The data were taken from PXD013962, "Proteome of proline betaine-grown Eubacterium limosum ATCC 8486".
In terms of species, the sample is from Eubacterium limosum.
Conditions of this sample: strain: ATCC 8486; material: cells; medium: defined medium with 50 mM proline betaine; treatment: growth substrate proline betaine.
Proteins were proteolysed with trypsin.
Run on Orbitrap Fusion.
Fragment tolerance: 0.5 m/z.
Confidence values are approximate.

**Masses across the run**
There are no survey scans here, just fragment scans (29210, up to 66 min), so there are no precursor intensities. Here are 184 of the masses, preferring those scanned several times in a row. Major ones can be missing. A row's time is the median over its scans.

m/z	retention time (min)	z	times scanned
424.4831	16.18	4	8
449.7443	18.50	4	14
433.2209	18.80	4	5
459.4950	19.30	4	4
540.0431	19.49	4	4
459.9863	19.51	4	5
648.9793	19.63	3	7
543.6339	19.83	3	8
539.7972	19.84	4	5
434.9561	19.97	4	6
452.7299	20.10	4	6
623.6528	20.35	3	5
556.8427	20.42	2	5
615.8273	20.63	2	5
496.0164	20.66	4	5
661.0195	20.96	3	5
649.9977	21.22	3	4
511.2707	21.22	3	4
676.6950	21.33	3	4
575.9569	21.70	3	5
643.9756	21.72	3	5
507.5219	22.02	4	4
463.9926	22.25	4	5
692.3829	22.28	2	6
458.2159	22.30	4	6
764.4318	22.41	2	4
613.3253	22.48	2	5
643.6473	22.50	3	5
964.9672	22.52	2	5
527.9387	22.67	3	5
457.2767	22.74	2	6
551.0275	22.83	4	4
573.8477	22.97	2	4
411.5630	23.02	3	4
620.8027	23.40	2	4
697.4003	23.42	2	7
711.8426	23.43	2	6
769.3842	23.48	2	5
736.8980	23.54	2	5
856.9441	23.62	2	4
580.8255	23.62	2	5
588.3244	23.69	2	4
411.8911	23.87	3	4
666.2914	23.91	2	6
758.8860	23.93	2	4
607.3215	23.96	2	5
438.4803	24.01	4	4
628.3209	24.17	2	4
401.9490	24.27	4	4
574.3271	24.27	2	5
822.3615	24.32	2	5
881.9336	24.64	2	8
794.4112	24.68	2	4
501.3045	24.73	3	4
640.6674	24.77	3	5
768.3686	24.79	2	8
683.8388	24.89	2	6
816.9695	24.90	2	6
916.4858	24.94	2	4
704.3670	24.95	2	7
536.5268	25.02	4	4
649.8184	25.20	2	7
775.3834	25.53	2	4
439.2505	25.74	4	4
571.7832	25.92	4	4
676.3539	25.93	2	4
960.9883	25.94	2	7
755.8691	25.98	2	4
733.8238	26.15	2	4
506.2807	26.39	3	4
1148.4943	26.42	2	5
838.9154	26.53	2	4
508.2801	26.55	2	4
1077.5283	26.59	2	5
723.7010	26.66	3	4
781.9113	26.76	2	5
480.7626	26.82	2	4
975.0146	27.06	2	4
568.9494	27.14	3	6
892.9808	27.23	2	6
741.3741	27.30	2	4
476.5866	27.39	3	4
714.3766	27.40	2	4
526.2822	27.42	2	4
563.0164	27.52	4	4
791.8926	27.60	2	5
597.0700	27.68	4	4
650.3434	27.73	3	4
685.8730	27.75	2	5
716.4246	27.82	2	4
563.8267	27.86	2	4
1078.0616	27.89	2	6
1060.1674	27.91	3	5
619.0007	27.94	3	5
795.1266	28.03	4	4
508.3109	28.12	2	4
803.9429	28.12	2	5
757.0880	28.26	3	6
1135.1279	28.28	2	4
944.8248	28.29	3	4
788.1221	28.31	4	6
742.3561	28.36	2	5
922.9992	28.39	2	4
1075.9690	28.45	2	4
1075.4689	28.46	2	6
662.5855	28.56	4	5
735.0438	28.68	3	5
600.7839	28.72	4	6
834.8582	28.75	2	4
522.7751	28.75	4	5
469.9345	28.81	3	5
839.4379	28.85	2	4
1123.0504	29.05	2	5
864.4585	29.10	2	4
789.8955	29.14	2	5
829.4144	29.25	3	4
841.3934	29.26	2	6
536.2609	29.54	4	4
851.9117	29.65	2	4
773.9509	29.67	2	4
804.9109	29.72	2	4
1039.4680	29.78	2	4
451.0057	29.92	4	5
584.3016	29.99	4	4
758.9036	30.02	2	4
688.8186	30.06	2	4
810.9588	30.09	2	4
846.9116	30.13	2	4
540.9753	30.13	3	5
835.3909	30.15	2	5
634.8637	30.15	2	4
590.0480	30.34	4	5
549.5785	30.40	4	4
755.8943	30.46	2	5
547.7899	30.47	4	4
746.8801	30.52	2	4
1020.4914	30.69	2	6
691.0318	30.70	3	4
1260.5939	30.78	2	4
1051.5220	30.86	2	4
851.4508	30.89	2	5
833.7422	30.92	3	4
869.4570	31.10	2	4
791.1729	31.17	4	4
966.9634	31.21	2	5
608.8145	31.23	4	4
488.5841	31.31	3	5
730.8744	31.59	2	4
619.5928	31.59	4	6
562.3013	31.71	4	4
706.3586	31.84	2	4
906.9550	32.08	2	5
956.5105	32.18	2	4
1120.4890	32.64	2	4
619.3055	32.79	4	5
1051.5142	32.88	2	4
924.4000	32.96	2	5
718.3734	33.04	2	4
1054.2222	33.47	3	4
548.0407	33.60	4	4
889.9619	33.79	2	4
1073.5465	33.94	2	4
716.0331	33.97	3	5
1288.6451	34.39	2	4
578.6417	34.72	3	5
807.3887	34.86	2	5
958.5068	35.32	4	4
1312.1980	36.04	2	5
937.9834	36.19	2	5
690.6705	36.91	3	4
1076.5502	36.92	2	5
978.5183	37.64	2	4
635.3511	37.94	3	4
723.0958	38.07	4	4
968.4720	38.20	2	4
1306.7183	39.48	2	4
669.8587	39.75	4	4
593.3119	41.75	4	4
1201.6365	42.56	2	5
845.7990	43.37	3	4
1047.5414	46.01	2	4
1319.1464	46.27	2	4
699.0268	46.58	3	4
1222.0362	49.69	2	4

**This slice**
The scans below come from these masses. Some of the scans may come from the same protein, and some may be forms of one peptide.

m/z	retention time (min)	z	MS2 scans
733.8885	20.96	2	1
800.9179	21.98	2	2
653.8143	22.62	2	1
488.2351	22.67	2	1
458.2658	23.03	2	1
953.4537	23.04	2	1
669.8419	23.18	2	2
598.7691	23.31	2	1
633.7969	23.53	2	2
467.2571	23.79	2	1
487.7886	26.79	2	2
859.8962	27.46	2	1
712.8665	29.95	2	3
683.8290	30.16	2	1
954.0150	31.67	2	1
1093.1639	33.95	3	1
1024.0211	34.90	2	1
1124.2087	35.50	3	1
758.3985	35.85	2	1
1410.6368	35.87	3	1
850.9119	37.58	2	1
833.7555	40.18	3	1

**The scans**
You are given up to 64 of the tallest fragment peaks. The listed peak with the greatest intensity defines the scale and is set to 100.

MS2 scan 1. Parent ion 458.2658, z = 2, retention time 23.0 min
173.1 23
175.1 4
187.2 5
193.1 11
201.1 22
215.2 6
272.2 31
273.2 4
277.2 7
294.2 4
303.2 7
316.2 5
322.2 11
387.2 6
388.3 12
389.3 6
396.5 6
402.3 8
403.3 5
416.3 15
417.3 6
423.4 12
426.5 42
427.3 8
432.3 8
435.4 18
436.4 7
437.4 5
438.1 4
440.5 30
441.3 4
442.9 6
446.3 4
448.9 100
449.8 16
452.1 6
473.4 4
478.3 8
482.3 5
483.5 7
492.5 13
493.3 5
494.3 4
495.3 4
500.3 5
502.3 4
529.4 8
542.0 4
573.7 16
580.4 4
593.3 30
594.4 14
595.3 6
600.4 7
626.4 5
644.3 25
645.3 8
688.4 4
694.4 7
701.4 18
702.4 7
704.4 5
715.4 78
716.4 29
Candidates, best first:
1) TVDALLQR - very high, 99%
From: Stage 0 sporulation protein A homolog (B2M23_09620, A0AAC9QU50)
Fragment ions: {"a2": 173.1, "y1": 175.1, "b2": 201.1, "y2": 303.2, "b3": 316.2, "b4": 387.2, "y3": 416.3, "y3 iso1": 417.3, "precursor-18^2+": 448.9, "b5-18": 482.3, "b5": 500.3, "y4": 529.4, "y5": 600.4, "y6": 715.4, "y6 iso1": 716.4}

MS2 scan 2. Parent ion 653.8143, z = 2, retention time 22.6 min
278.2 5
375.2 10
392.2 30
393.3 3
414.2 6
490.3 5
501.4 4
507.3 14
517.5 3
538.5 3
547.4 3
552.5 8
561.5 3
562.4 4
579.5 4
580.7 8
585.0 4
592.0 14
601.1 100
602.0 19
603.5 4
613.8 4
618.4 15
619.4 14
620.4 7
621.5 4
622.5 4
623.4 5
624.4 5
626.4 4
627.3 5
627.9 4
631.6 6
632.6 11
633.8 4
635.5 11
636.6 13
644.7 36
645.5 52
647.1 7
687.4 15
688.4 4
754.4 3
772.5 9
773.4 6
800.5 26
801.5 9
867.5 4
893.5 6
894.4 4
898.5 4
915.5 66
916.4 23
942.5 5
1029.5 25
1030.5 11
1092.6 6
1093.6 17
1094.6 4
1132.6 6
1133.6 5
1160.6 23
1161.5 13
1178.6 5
Candidates, best first:
1) RQESWIDNMK - moderate, 65%
2) RQESWLDNMK - very low, 35%
Leucine and isoleucine cannot be told apart here.
From: Filamentous hemagglutinin (B2M23_11435, A0AAC9W3P8)
Fragment ions for the first candidate: {"y2": 278.2, "y3-17": 375.2, "y3": 392.2, "y3 iso1": 393.3, "b3": 414.2, "y4-17": 490.3, "b4": 501.4, "y4": 507.3, "precursor-18^2+": 644.7, "b5": 687.4, "b5 iso1": 688.4, "a6": 772.5, "b6": 800.5, "b6 iso1": 801.5, "y7": 893.5, "y7 iso1": 894.4, "b7-17": 898.5, "b7": 915.5, "b7 iso1": 916.4, "b8": 1029.5, "b8 iso1": 1030.5, "b9": 1160.6, "b9 iso1": 1161.5}

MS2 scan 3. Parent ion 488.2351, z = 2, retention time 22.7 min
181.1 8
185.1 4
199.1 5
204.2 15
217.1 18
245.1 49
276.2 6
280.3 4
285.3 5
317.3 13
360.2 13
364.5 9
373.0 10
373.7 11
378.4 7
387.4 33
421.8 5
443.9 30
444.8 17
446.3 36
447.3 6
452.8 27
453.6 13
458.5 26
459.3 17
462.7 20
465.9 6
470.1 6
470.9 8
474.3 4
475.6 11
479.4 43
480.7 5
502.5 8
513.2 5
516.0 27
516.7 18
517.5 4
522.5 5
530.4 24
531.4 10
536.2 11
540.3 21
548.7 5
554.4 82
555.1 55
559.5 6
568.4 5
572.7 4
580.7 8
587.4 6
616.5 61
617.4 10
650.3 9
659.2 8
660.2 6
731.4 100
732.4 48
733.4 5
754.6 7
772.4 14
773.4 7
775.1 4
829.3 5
Candidates, best first:
1) DEN(deam)GLEIGK - very high, 99%
From: Stage 0 sporulation protein A homolog (B2M23_09620, A0AAC9QU50)
Fragment ions: {"y2": 204.2, "a2": 217.1, "b2": 245.1, "y5^2+": 280.3, "y3": 317.3, "b3": 360.2, "y4": 446.3, "y4 iso1": 447.3, "precursor-18^2+": 479.4, "b5-17": 513.2, "b5": 530.4, "b5 iso1": 531.4, "y5": 559.5, "y6": 616.5, "y6 iso1": 617.4, "b6": 659.2, "y7": 731.4, "y7 iso1": 732.4, "b7": 772.4, "b7 iso1": 773.4, "b8": 829.3}

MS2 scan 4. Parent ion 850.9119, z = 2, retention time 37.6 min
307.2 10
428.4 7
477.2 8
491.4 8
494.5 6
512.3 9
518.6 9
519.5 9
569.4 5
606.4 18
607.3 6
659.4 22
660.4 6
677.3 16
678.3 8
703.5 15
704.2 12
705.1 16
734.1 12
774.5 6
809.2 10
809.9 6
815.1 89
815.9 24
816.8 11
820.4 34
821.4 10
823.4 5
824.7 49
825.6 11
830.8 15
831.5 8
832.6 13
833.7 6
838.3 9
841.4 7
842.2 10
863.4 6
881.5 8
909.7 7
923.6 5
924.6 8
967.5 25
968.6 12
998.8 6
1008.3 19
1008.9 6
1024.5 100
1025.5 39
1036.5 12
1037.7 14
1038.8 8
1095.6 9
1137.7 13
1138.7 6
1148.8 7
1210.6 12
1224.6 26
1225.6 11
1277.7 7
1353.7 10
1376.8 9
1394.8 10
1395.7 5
Candidates, best first:
1) FSLESLGFDVDAIC(cam)K - very high, 99%
From: Filamentous hemagglutinin (B2M23_11435, A0AAC9W3P8)
Fragment ions: {"y2": 307.2, "b4": 477.2, "y4": 491.4, "y10^2+": 569.4, "y5": 606.4, "y5 iso1": 607.3, "b6-18": 659.4, "b6-18 iso1": 660.4, "b6": 677.3, "b6 iso1": 678.3, "y6": 705.1, "y13^2+": 734.1, "y7": 820.4, "y7 iso1": 821.4, "precursor-18^2+": 842.2, "b8-18": 863.4, "b8": 881.5, "y8": 967.5, "y8 iso1": 968.6, "y9": 1024.5, "y9 iso1": 1025.5, "b10": 1095.6, "y10": 1137.7, "y10 iso1": 1138.7, "b11": 1210.6, "y11": 1224.6, "y11 iso1": 1225.6, "y12": 1353.7, "b13-18": 1376.8, "b13": 1394.8, "b13 iso1": 1395.7}

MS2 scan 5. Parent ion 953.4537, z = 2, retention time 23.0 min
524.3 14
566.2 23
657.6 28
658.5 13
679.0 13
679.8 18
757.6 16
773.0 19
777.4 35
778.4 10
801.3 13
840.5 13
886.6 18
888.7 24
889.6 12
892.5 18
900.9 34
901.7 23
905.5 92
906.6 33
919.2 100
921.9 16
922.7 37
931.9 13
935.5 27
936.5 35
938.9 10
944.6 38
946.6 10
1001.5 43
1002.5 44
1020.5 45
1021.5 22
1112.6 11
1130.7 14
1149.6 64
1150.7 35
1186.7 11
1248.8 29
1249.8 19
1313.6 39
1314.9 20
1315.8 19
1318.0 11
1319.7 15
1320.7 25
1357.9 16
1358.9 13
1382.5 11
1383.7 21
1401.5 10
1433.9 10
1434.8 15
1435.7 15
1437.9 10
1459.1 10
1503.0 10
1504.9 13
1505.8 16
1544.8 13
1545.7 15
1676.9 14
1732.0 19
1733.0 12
Candidates, best first:
1) TKGDANAVEDQGPVSFDR - very high, 99%
From: Signal peptidase I (PTZ04_05010, A0ABT5ULL1)
Fragment ions: {"y4": 524.3, "y7": 777.4, "y7 iso1": 778.4, "b9": 886.6, "y8": 905.5, "y8 iso1": 906.6, "precursor-18^2+": 944.6, "b10": 1001.5, "y9": 1020.5, "y9 iso1": 1021.5, "b11-17": 1112.6, "y10": 1149.6, "y10 iso1": 1150.7, "b12": 1186.7, "y11": 1248.8, "y11 iso1": 1249.8, "y12": 1319.7, "y14": 1504.9, "y16": 1676.9, "b17": 1732.0, "b17 iso1": 1733.0}

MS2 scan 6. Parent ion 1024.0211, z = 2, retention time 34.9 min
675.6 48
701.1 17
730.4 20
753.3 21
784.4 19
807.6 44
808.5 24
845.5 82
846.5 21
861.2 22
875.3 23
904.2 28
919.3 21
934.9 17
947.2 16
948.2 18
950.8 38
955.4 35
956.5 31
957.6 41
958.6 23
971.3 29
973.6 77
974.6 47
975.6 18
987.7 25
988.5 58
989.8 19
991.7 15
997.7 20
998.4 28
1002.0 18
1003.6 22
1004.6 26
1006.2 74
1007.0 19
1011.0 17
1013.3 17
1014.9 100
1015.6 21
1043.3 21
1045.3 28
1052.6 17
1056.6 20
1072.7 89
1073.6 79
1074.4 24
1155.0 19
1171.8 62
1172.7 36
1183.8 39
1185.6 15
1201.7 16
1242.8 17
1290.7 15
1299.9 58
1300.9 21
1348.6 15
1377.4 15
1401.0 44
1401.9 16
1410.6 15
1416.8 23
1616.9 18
Candidates, best first:
1) MDVDNATGAVVQGINMGLIK as its M+1 isotope - very high, 99%
From: Stage 0 sporulation protein A homolog (B2M23_09620, A0AAC9QU50)
Fragment ions: {"y6": 675.6, "y14^2+": 701.1, "b7-17": 730.4, "y8": 845.5, "y8 iso1": 846.5, "b9": 875.3, "y9": 973.6, "y9 iso1": 974.6, "precursor-18^2+": 1014.9, "b11-17": 1056.6, "y10": 1072.7, "y11": 1171.8, "y11 iso1": 1172.7, "b12": 1201.7, "y12": 1242.8, "y13": 1299.9, "y13 iso1": 1300.9, "y14": 1401.0, "y14 iso1": 1401.9, "b16": 1616.9}

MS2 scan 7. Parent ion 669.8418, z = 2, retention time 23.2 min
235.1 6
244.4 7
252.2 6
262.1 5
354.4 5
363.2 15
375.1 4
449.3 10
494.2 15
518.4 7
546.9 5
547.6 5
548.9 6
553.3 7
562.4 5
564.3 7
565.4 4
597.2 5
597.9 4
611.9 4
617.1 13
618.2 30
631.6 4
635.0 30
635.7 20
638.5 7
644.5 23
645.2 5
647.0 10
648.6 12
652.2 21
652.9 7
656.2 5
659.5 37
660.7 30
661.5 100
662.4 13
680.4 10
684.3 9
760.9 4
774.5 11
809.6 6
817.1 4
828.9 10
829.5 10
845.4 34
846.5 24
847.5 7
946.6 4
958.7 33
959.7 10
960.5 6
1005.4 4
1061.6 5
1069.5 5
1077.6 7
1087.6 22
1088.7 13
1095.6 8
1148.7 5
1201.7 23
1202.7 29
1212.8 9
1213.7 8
Candidates, best first:
1) HNEIADNLGISR - very high, 99%
From: Stage 0 sporulation protein A homolog (B2M23_09620, A0AAC9QU50)
Fragment ions: {"b2-17": 235.1, "b2": 252.2, "y2": 262.1, "b3-18": 363.2, "y3": 375.1, "b4": 494.2, "y6": 659.5, "b6": 680.4, "y7": 774.5, "y8": 845.4, "b9-18": 946.6, "y9": 958.7, "y9 iso1": 959.7, "b10": 1077.6, "y10": 1087.6, "y10 iso1": 1088.7, "y11": 1201.7}

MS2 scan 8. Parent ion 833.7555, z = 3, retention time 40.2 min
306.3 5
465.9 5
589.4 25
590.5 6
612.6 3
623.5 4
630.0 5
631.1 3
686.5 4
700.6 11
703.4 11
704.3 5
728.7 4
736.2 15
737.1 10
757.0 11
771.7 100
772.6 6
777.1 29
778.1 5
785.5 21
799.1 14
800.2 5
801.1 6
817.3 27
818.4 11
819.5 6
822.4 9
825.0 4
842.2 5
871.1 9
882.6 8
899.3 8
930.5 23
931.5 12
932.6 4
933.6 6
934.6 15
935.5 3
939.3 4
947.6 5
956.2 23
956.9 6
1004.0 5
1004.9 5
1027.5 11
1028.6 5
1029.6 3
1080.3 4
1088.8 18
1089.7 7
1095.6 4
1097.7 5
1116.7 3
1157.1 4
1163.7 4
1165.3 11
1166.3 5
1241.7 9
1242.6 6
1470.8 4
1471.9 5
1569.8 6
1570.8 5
Candidates, best first:
1) GIPPEELYQTINDVINNPSVMR - very high, 99%
From: Stage 0 sporulation protein A homolog (B2M23_09620, A0AAC9QU50)
Fragment ions: {"y2": 306.3, "y8^2+": 465.9, "y5": 589.4, "y5 iso1": 590.5, "b6": 623.5, "y11^2+": 630.0, "y12^2+": 686.5, "y6": 703.4, "y6 iso1": 704.3, "b13^2+ or b7": 736.2, "b14^2+": 785.5, "y14^2+": 801.1, "y7": 817.3, "y7 iso1": 818.4, "b15^2+": 842.2, "y15^2+": 882.6, "y8": 930.5, "y8 iso1": 931.5, "y16^2+": 939.3, "b17^2+": 956.2, "b9": 1027.5, "b9 iso1": 1028.6, "b20-18^2+": 1088.8, "b20^2+": 1097.7, "y19^2+": 1116.7, "y20^2+": 1165.3, "b11": 1241.7, "b11 iso1": 1242.6, "b13": 1470.8, "b14": 1569.8, "b14 iso1": 1570.8}

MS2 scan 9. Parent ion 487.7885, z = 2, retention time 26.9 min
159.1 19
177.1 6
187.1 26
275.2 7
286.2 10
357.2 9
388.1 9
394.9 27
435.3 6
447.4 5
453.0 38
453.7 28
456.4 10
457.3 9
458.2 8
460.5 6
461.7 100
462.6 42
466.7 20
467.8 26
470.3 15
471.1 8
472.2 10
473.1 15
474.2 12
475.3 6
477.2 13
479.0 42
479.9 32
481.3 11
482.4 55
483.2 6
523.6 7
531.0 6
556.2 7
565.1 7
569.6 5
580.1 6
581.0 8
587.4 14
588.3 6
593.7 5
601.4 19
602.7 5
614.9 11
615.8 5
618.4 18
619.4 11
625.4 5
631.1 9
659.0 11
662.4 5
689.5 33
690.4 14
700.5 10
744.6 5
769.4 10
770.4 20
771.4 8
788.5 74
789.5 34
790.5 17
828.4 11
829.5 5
Candidates, best first:
1) SVVAMVLQK - very high, 99%
From: ABC transporter ATP-binding protein (PTZ04_08915, A0ABT5US95)
Fragment ions: {"a2": 159.1, "b2": 187.1, "y2": 275.2, "b3": 286.2, "b4": 357.2, "y3": 388.1, "y7^2+": 394.9, "b5-18 or y4-17": 470.3, "precursor-18^2+": 479.0, "b6": 587.4, "b6 iso1": 588.3, "y5": 618.4, "y6": 689.5, "y6 iso1": 690.4, "b7": 700.5, "y7": 788.5, "y7 iso1": 789.5, "b8": 828.4, "b8 iso1": 829.5}

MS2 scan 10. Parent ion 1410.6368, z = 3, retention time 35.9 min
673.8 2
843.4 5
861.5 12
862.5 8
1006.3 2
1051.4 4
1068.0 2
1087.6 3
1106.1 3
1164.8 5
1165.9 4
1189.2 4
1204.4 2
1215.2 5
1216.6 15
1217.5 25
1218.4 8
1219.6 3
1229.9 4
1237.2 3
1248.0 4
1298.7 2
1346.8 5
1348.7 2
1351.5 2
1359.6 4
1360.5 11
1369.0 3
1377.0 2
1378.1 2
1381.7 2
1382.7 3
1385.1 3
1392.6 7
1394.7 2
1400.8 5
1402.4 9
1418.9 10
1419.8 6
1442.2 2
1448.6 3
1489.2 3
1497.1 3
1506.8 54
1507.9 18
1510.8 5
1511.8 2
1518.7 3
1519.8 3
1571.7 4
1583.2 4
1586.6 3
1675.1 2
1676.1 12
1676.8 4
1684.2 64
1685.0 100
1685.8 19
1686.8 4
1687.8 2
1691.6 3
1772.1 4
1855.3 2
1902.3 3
Candidates, best first:
1) DVVGDDFIPEEPPVFN(deam)EPEPVSQTAATEPTPAEEEDDSK as its M+2 isotope - moderate, 65%
2) DVVGDDFIPEEPPVFNEPEPVSQTAATEPTPAEEEDDSK as its M+3 isotope - very low, 25%
Deamidation and a 13C precursor both add about 1 Da.
From: Filamentous hemagglutinin (B2M23_11435, A0AAC9W3P8)
Fragment ions for the first candidate: {"b8-18": 843.4, "b8": 861.5, "b8 iso1": 862.5, "b10": 1087.6, "y22^2+": 1164.8, "b11": 1216.6, "y11": 1217.5, "y11 iso1": 1218.4, "y25^2+": 1360.5, "b13-18": 1392.6, "y14": 1518.7, "y14 iso1": 1519.8, "y31^2+": 1684.2}

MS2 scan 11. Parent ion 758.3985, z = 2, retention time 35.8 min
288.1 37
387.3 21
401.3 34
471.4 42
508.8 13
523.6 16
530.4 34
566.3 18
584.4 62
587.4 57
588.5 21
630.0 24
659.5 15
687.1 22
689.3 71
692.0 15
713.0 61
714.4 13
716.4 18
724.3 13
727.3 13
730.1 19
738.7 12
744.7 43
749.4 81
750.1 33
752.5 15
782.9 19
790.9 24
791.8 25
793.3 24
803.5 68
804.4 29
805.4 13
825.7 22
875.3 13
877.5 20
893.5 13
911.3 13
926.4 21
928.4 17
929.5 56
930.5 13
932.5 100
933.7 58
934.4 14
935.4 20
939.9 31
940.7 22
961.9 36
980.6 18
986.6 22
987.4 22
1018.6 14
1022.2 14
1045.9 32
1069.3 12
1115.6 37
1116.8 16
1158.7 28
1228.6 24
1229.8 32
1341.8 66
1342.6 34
Candidates, best first:
1) DLELLESEGELLR - very high, 99%
From: DeoR/GlpR family DNA-binding transcription regulator (B2M23_18280, A0AAC9QX64)
Fragment ions: {"y2": 288.1, "y3": 401.3, "b4": 471.4, "y4": 530.4, "b5-18": 566.3, "b5": 584.4, "y5": 587.4, "y5 iso1": 588.5, "y6": 716.4, "precursor-18^2+": 749.4, "y7": 803.5, "y7 iso1": 804.4, "b8": 929.5, "b8 iso1": 930.5, "y8": 932.5, "y8 iso1": 933.7, "b9": 986.6, "b10": 1115.6, "b10 iso1": 1116.8, "y10": 1158.7, "b11": 1228.6, "b12": 1341.8, "b12 iso1": 1342.6}

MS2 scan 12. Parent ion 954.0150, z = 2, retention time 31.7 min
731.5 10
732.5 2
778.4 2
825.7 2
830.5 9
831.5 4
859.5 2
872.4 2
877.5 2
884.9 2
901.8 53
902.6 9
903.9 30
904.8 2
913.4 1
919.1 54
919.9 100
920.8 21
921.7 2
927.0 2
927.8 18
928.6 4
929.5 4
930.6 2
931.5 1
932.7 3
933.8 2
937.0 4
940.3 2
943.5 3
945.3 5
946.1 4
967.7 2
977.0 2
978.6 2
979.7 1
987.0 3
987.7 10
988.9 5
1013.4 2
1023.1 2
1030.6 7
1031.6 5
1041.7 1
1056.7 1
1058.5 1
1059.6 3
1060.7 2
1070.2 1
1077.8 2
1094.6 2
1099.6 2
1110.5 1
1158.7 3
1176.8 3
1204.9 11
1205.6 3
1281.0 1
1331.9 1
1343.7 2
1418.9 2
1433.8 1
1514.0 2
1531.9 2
Candidates, best first:
1) LYVVTDSVTVVNQLNSR - high, 90%
From: DeoR/GlpR family DNA-binding transcription regulator (B2M23_18280, A0AAC9QX64)
Fragment ions: {"y6": 731.5, "y6 iso1": 732.5, "y7": 830.5, "y7 iso1": 831.5, "b8": 877.5, "y8": 929.5, "y8 iso1": 930.6, "b9": 978.6, "y9": 1030.6, "y9 iso1": 1031.6, "b10-18": 1059.6, "b10-18 iso1": 1060.7, "b10": 1077.8, "b11-18": 1158.7, "b11": 1176.8}

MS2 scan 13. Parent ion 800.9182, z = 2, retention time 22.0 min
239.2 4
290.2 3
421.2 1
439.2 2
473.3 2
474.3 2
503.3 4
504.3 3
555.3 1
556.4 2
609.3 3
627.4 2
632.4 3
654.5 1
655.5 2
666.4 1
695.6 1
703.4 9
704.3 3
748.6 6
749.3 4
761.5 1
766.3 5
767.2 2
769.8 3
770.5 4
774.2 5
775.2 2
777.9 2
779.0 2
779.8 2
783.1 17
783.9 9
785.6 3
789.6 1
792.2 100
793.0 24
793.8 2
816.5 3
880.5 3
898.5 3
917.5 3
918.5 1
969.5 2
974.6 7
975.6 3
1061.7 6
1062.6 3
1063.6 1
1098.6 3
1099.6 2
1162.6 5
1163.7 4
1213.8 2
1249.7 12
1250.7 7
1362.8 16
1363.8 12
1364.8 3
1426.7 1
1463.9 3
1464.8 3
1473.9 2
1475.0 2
Candidates, best first:
1) HTLSTSGTIAENTLR - very high, 99%
From: DeoR/GlpR family DNA-binding transcription regulator (B2M23_18280, A0AAC9QX64)
Fragment ions: {"b2": 239.2, "y4": 503.3, "b6-18": 609.3, "b6": 627.4, "y5": 632.4, "b7-18": 666.4, "y6": 703.4, "y6 iso1": 704.3, "b8": 785.6, "precursor-18^2+": 792.2, "y7": 816.5, "b9-18": 880.5, "b9": 898.5, "y8": 917.5, "y8 iso1": 918.5, "b10": 969.5, "y9": 974.6, "y9 iso1": 975.6, "y10": 1061.7, "y10 iso1": 1062.6, "b11": 1098.6, "b11 iso1": 1099.6, "y11": 1162.6, "y11 iso1": 1163.7, "y12": 1249.7, "y12 iso1": 1250.7, "y13": 1362.8, "y13 iso1": 1363.8, "y14": 1463.9}

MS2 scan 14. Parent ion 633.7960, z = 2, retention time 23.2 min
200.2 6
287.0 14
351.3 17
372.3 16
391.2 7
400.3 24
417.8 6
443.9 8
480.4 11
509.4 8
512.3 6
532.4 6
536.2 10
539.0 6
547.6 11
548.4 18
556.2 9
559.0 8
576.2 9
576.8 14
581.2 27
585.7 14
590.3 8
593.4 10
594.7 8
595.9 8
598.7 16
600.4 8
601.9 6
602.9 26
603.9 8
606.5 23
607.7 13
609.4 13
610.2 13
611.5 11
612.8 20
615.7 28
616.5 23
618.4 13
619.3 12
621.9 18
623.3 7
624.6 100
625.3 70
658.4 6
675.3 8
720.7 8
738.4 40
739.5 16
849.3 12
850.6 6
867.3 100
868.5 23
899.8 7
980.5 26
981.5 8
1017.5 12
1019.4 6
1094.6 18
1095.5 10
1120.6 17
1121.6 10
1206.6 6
Candidates, best first:
1) ATNLEEEEGFK - very high, 99%
From: Filamentous hemagglutinin (B2M23_11435, A0AAC9W3P8)
Fragment ions: {"y3": 351.3, "a4": 372.3, "b4": 400.3, "y4": 480.4, "b5-17": 512.3, "y9-18^2+": 539.0, "y5": 609.4, "precursor-18^2+": 624.6, "b6": 658.4, "y6": 738.4, "y6 iso1": 739.5, "y7": 867.3, "y7 iso1": 868.5, "y8": 980.5, "y8 iso1": 981.5, "y9": 1094.6, "y9 iso1": 1095.5, "b10": 1120.6, "b10 iso1": 1121.6}

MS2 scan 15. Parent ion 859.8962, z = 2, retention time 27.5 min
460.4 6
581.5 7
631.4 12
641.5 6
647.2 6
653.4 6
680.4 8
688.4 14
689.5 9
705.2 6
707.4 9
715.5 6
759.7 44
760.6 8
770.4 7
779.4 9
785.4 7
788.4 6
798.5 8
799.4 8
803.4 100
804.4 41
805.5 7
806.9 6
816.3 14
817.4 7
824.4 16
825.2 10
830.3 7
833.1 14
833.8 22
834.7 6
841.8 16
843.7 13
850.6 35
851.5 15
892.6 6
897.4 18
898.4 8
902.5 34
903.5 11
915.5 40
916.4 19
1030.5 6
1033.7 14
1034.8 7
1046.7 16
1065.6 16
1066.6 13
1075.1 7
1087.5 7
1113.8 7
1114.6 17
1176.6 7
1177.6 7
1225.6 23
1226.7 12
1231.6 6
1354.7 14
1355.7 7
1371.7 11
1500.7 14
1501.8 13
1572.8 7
Candidates, best first:
1) WGDENATDEEVIAAAK - low, 60%
From: ABC transporter ATP-binding protein (PTZ04_08915, A0ABT5US95), if the peptide is right
Fragment ions: {"a4": 460.4, "y8": 830.3, "precursor-18^2+": 850.6, "y10": 1046.7, "y12": 1231.6, "b15": 1572.8}

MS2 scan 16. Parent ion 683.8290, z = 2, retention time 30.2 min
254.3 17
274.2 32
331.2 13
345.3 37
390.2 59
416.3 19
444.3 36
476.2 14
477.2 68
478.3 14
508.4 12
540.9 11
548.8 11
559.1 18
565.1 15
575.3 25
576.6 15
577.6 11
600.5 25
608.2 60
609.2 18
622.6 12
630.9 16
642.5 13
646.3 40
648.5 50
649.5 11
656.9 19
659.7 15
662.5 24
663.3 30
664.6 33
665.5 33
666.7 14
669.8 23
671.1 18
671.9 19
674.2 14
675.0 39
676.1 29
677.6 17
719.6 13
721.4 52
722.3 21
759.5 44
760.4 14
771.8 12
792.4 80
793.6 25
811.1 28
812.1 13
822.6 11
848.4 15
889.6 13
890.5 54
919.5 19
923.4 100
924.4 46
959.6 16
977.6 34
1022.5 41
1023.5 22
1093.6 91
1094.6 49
Candidates, best first:
1) LC(cam)AVMALMSNEK - very high, 99%
From: Filamentous hemagglutinin (B2M23_11435, A0AAC9W3P8)
Fragment ions: {"b2": 274.2, "b3": 345.3, "y3": 390.2, "a4": 416.3, "b4": 444.3, "y4": 477.2, "y4 iso1": 478.3, "b5": 575.3, "y5": 608.2, "y5 iso1": 609.2, "b6": 646.3, "precursor-18^2+": 675.0, "y6": 721.4, "y6 iso1": 722.3, "b7": 759.5, "b7 iso1": 760.4, "y7": 792.4, "y7 iso1": 793.6, "b8": 890.5, "y8": 923.4, "y8 iso1": 924.4, "b9-18": 959.6, "b9": 977.6, "y9": 1022.5, "y9 iso1": 1023.5, "y10": 1093.6, "y10 iso1": 1094.6}

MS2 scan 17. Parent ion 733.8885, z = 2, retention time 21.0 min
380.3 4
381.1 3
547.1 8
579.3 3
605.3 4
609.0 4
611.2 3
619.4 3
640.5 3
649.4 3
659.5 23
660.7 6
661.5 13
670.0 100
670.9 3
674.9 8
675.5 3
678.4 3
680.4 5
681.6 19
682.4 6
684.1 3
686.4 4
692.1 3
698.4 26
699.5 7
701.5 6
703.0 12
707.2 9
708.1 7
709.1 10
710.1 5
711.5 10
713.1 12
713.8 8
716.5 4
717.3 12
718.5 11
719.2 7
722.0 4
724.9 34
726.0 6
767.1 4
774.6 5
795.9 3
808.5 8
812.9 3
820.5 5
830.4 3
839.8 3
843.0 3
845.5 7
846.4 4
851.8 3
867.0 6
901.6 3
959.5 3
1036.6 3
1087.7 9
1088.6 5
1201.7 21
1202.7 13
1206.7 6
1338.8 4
Against scan 7, this peptide measures about 128.09 Da heavier. Recurring here: that scan's y6, y7, y8, y10 and y11. Moved by the same mass: that scan's b2 to 380.3 (b3 here), b6 to 808.5 (b7 here).
Candidates, best first:
1) KHNEIADNLGISR - very high, 99%
From: Stage 0 sporulation protein A homolog (B2M23_09620, A0AAC9QU50)
Fragment ions: {"b3": 380.3, "y6": 659.5, "y12^2+": 670.0, "b6-18": 675.5, "precursor-18^2+": 724.9, "y7": 774.6, "b7": 808.5, "y8": 845.5, "y8 iso1": 846.4, "y10": 1087.7, "y10 iso1": 1088.6, "y11": 1201.7, "y11 iso1": 1202.7, "y12": 1338.8}

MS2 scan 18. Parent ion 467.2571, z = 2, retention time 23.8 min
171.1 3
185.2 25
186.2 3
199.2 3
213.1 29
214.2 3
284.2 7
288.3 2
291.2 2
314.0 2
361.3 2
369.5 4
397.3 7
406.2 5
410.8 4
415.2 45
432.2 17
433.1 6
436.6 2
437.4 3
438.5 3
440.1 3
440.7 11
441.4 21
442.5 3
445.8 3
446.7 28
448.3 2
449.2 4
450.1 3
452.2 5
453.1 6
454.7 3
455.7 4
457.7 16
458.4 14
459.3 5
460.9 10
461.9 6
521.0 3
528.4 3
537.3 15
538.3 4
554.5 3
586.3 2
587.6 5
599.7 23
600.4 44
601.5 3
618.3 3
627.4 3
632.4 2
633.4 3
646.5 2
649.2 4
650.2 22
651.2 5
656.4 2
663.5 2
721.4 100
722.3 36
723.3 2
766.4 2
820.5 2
Candidates, best first:
1) LVALMDSGK - very high, 99%
From: DeoR/GlpR family DNA-binding transcription regulator (B2M23_18280, A0AAC9QX64)
Fragment ions: {"a2": 185.2, "b2": 213.1, "b3": 284.2, "y3": 291.2, "b4": 397.3, "y4": 406.2, "b5": 528.4, "y5": 537.3, "y5 iso1": 538.3, "y6-18": 632.4, "y6": 650.2, "y6 iso1": 651.2, "y7": 721.4, "y7 iso1": 722.3, "y8": 820.5}

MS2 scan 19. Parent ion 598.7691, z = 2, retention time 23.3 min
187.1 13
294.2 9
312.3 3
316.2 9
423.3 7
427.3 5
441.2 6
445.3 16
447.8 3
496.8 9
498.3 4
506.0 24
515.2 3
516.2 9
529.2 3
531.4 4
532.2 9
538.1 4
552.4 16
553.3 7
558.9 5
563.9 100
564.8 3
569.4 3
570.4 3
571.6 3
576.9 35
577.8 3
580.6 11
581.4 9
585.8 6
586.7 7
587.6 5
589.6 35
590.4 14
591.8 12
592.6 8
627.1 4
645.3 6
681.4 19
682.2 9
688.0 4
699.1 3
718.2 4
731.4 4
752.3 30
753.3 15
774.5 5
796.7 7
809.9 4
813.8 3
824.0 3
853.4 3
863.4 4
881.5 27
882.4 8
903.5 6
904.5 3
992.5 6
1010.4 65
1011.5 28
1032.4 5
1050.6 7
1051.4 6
Candidates, best first:
1) SVEEAEEEFK - very high, 99%
From: Filamentous hemagglutinin (B2M23_11435, A0AAC9W3P8)
Fragment ions: {"b2": 187.1, "y2": 294.2, "b3": 316.2, "y3": 423.3, "b4-18": 427.3, "y7^2+": 441.2, "b4": 445.3, "y8-18^2+": 496.8, "b5-18": 498.3, "y8^2+": 506.0, "b5": 516.2, "y4": 552.4, "y4 iso1": 553.3, "precursor-18^2+": 589.6, "b6": 645.3, "y5": 681.4, "y5 iso1": 682.2, "y6": 752.3, "y6 iso1": 753.3, "b7": 774.5, "y7-18": 863.4, "y7": 881.5, "y7 iso1": 882.4, "b8": 903.5, "b8 iso1": 904.5, "y8-18": 992.5, "y8": 1010.4, "y8 iso1": 1011.5, "b9-18": 1032.4, "b9": 1050.6, "b9 iso1": 1051.4}

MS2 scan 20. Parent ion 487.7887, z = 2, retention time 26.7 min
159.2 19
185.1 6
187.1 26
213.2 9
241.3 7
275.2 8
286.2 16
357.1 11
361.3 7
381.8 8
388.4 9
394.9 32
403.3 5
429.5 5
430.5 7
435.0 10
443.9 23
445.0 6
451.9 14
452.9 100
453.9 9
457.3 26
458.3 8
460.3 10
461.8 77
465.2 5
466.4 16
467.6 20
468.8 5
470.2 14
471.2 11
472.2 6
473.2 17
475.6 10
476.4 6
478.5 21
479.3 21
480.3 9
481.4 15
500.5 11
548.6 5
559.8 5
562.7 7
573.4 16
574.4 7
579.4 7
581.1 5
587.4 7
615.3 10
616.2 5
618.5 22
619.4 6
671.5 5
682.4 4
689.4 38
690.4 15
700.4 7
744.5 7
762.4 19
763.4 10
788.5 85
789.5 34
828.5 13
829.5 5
The same precursor as scan 9 and at about the same time. Shared peaks include scan 9's b7, b8, y2, y3, y5, y6, y7 and y7^2+.
Candidates, best first:
1) SVVAMVLQK - very high, 99%
From: ABC transporter ATP-binding protein (PTZ04_08915, A0ABT5US95)
Fragment ions: {"a2": 159.2, "b2": 187.1, "y2": 275.2, "b3": 286.2, "b4": 357.1, "y3": 388.4, "y7^2+": 394.9, "b5-18": 470.2, "b6": 587.4, "y5": 618.5, "y5 iso1": 619.4, "b7-18": 682.4, "y6": 689.4, "y6 iso1": 690.4, "b7": 700.4, "y7": 788.5, "y7 iso1": 789.5, "b8": 828.5, "b8 iso1": 829.5}

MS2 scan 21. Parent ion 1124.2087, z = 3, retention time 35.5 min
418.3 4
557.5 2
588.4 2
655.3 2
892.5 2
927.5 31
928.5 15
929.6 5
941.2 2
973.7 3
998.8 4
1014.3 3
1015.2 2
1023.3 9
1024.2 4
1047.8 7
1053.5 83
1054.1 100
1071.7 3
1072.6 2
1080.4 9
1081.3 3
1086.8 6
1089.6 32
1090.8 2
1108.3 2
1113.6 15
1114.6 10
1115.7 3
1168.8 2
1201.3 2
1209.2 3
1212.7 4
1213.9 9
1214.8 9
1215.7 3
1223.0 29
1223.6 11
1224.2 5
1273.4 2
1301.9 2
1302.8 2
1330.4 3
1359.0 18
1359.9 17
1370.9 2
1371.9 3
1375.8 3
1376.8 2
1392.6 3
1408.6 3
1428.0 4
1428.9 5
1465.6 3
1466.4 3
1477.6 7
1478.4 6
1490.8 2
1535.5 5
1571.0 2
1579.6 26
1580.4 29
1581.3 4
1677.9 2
Candidates, best first: unidentified

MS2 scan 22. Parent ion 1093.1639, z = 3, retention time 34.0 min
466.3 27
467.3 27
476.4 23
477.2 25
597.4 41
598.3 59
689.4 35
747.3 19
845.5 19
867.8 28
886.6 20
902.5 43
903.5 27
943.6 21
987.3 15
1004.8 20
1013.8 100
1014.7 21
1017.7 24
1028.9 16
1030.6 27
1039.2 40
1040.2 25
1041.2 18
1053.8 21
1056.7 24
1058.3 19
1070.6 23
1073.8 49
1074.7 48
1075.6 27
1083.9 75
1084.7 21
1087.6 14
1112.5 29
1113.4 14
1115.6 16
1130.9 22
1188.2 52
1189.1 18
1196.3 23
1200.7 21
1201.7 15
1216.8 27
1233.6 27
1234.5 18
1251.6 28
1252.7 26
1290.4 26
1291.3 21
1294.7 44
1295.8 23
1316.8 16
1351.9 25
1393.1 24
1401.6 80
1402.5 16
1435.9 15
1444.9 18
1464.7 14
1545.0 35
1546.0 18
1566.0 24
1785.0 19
Candidates, best first:
1) AAC(cam)AHDFIMSFPEGYDTYLGQGGVNVSGGQK as its M+1 isotope - very high, 99%
From: ABC transporter ATP-binding protein (PTZ04_08915, A0ABT5US95)
Fragment ions: {"y5": 476.4, "y7": 689.4, "y9": 845.5, "b8": 886.6, "y10": 902.5, "y10 iso1": 903.5, "y20-18^2+": 1004.8, "y20^2+": 1013.8, "b9": 1017.7, "y11": 1030.6, "b18^2+": 1039.2, "y12-17": 1070.6, "y12": 1087.6, "y22^2+": 1130.9, "b21^2+": 1188.2, "y23^2+": 1196.3, "y13": 1200.7, "y13 iso1": 1201.7, "b22^2+": 1216.8, "b11-18": 1233.6, "b11-18 iso1": 1234.5, "b11": 1251.6, "b24^2+": 1294.7, "b25^2+": 1351.9, "b26^2+": 1401.6, "b27-18^2+": 1435.9, "b27^2+": 1444.9, "y15": 1464.7, "b30^2+": 1566.0}

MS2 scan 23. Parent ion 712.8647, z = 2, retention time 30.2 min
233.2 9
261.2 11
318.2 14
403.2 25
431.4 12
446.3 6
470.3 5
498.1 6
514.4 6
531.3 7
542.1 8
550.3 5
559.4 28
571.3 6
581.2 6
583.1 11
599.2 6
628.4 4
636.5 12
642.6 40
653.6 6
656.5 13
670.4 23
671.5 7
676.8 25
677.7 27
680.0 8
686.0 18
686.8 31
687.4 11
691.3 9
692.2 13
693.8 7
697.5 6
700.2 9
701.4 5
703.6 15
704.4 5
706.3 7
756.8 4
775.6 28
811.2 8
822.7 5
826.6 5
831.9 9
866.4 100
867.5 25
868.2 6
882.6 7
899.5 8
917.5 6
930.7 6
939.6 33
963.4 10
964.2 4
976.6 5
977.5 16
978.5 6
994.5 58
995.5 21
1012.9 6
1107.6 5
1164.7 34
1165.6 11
Candidates, best first:
1) IFGIQPVAEYC(cam)K - very high, 99%
From: Filamentous hemagglutinin (B2M23_11435, A0AAC9W3P8)
Fragment ions: {"a2": 233.2, "b2": 261.2, "b3": 318.2, "b4": 431.4, "y3": 470.3, "b5": 559.4, "y10^2+": 583.1, "y4": 599.2, "a6": 628.4, "b6 or y11^2+": 656.5, "y5": 670.4, "y5 iso1": 671.5, "b8": 826.6, "y7": 866.4, "y7 iso1": 867.5, "y8-18": 976.6, "y8-17": 977.5, "y8-17 iso1": 978.5, "y8": 994.5, "y8 iso1": 995.5, "y9": 1107.6, "y10": 1164.7, "y10 iso1": 1165.6}

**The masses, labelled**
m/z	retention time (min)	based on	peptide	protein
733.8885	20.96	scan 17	KHNEIADNLGISR	Stage 0 sporulation protein A homolog (A0AAC9QU50)
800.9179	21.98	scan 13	HTLSTSGTIAENTLR	DeoR/GlpR family DNA-binding transcription regulator (A0AAC9QX64)
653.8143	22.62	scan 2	RQESWIDNMK (I or L uncertain)	Filamentous hemagglutinin (A0AAC9W3P8)
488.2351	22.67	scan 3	DEN(deam)GLEIGK	Stage 0 sporulation protein A homolog (A0AAC9QU50)
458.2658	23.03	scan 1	TVDALLQR	Stage 0 sporulation protein A homolog (A0AAC9QU50)
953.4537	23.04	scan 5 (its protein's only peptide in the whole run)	TKGDANAVEDQGPVSFDR	Signal peptidase I (A0ABT5ULL1) (rests on one peptide)
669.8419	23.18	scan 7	HNEIADNLGISR	Stage 0 sporulation protein A homolog (A0AAC9QU50)
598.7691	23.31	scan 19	SVEEAEEEFK	Filamentous hemagglutinin (A0AAC9W3P8)
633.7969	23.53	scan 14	ATNLEEEEGFK	Filamentous hemagglutinin (A0AAC9W3P8)
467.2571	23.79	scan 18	LVALMDSGK	DeoR/GlpR family DNA-binding transcription regulator (A0AAC9QX64)
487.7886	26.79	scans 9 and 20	SVVAMVLQK	ABC transporter ATP-binding protein (A0ABT5US95)
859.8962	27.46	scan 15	WGDENATDEEVIAAAK (uncertain)	ABC transporter ATP-binding protein (A0ABT5US95), if the peptide is right
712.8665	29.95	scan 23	IFGIQPVAEYC(cam)K	Filamentous hemagglutinin (A0AAC9W3P8)
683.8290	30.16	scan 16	LC(cam)AVMALMSNEK	Filamentous hemagglutinin (A0AAC9W3P8)
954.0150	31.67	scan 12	LYVVTDSVTVVNQLNSR	DeoR/GlpR family DNA-binding transcription regulator (A0AAC9QX64)
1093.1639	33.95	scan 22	AAC(cam)AHDFIMSFPEGYDTYLGQGGVNVSGGQK as its M+1 isotope	ABC transporter ATP-binding protein (A0ABT5US95)
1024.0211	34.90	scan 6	MDVDNATGAVVQGINMGLIK as its M+1 isotope	Stage 0 sporulation protein A homolog (A0AAC9QU50)
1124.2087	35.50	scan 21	unlabelled	-
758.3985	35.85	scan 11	DLELLESEGELLR	DeoR/GlpR family DNA-binding transcription regulator (A0AAC9QX64)
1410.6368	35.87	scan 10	DVVGDDFIPEEPPVFN(deam)EPEPVSQTAATEPTPAEEEDDSK as its M+2 isotope (uncertain)	Filamentous hemagglutinin (A0AAC9W3P8)
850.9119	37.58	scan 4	FSLESLGFDVDAIC(cam)K	Filamentous hemagglutinin (A0AAC9W3P8)
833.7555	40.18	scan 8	GIPPEELYQTINDVINNPSVMR	Stage 0 sporulation protein A homolog (A0AAC9QU50)

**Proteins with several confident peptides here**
- Scans 1, 3, 6, 7, 8 and 17: 6 peptides of Stage 0 sporulation protein A homolog (B2M23_09620, A0AAC9QU50). These scans cover residues 58-66, 104-125, 151-163, 165-172 and 177-196 of its 200 residues.
- Scans 2, 4, 10, 14, 16, 19 and 23: 7 peptides of Filamentous hemagglutinin (B2M23_11435, A0AAC9W3P8). These scans cover residues 77-88, 146-160, 179-190, 227-236, 339-348, 445-483 and 491-501 of its 509 residues.
- Scans 9, 20 and 22: 2 peptides of ABC transporter ATP-binding protein (PTZ04_08915, A0ABT5US95). These scans cover residues 409-417 and 447-477 of its 576 residues. Scan 15 may belong here too.
- Scans 11, 12, 13 and 18: 4 peptides of DeoR/GlpR family DNA-binding transcription regulator (B2M23_18280, A0AAC9QX64). These scans cover residues 38-50, 117-133, 148-162 and 203-211 of its 254 residues.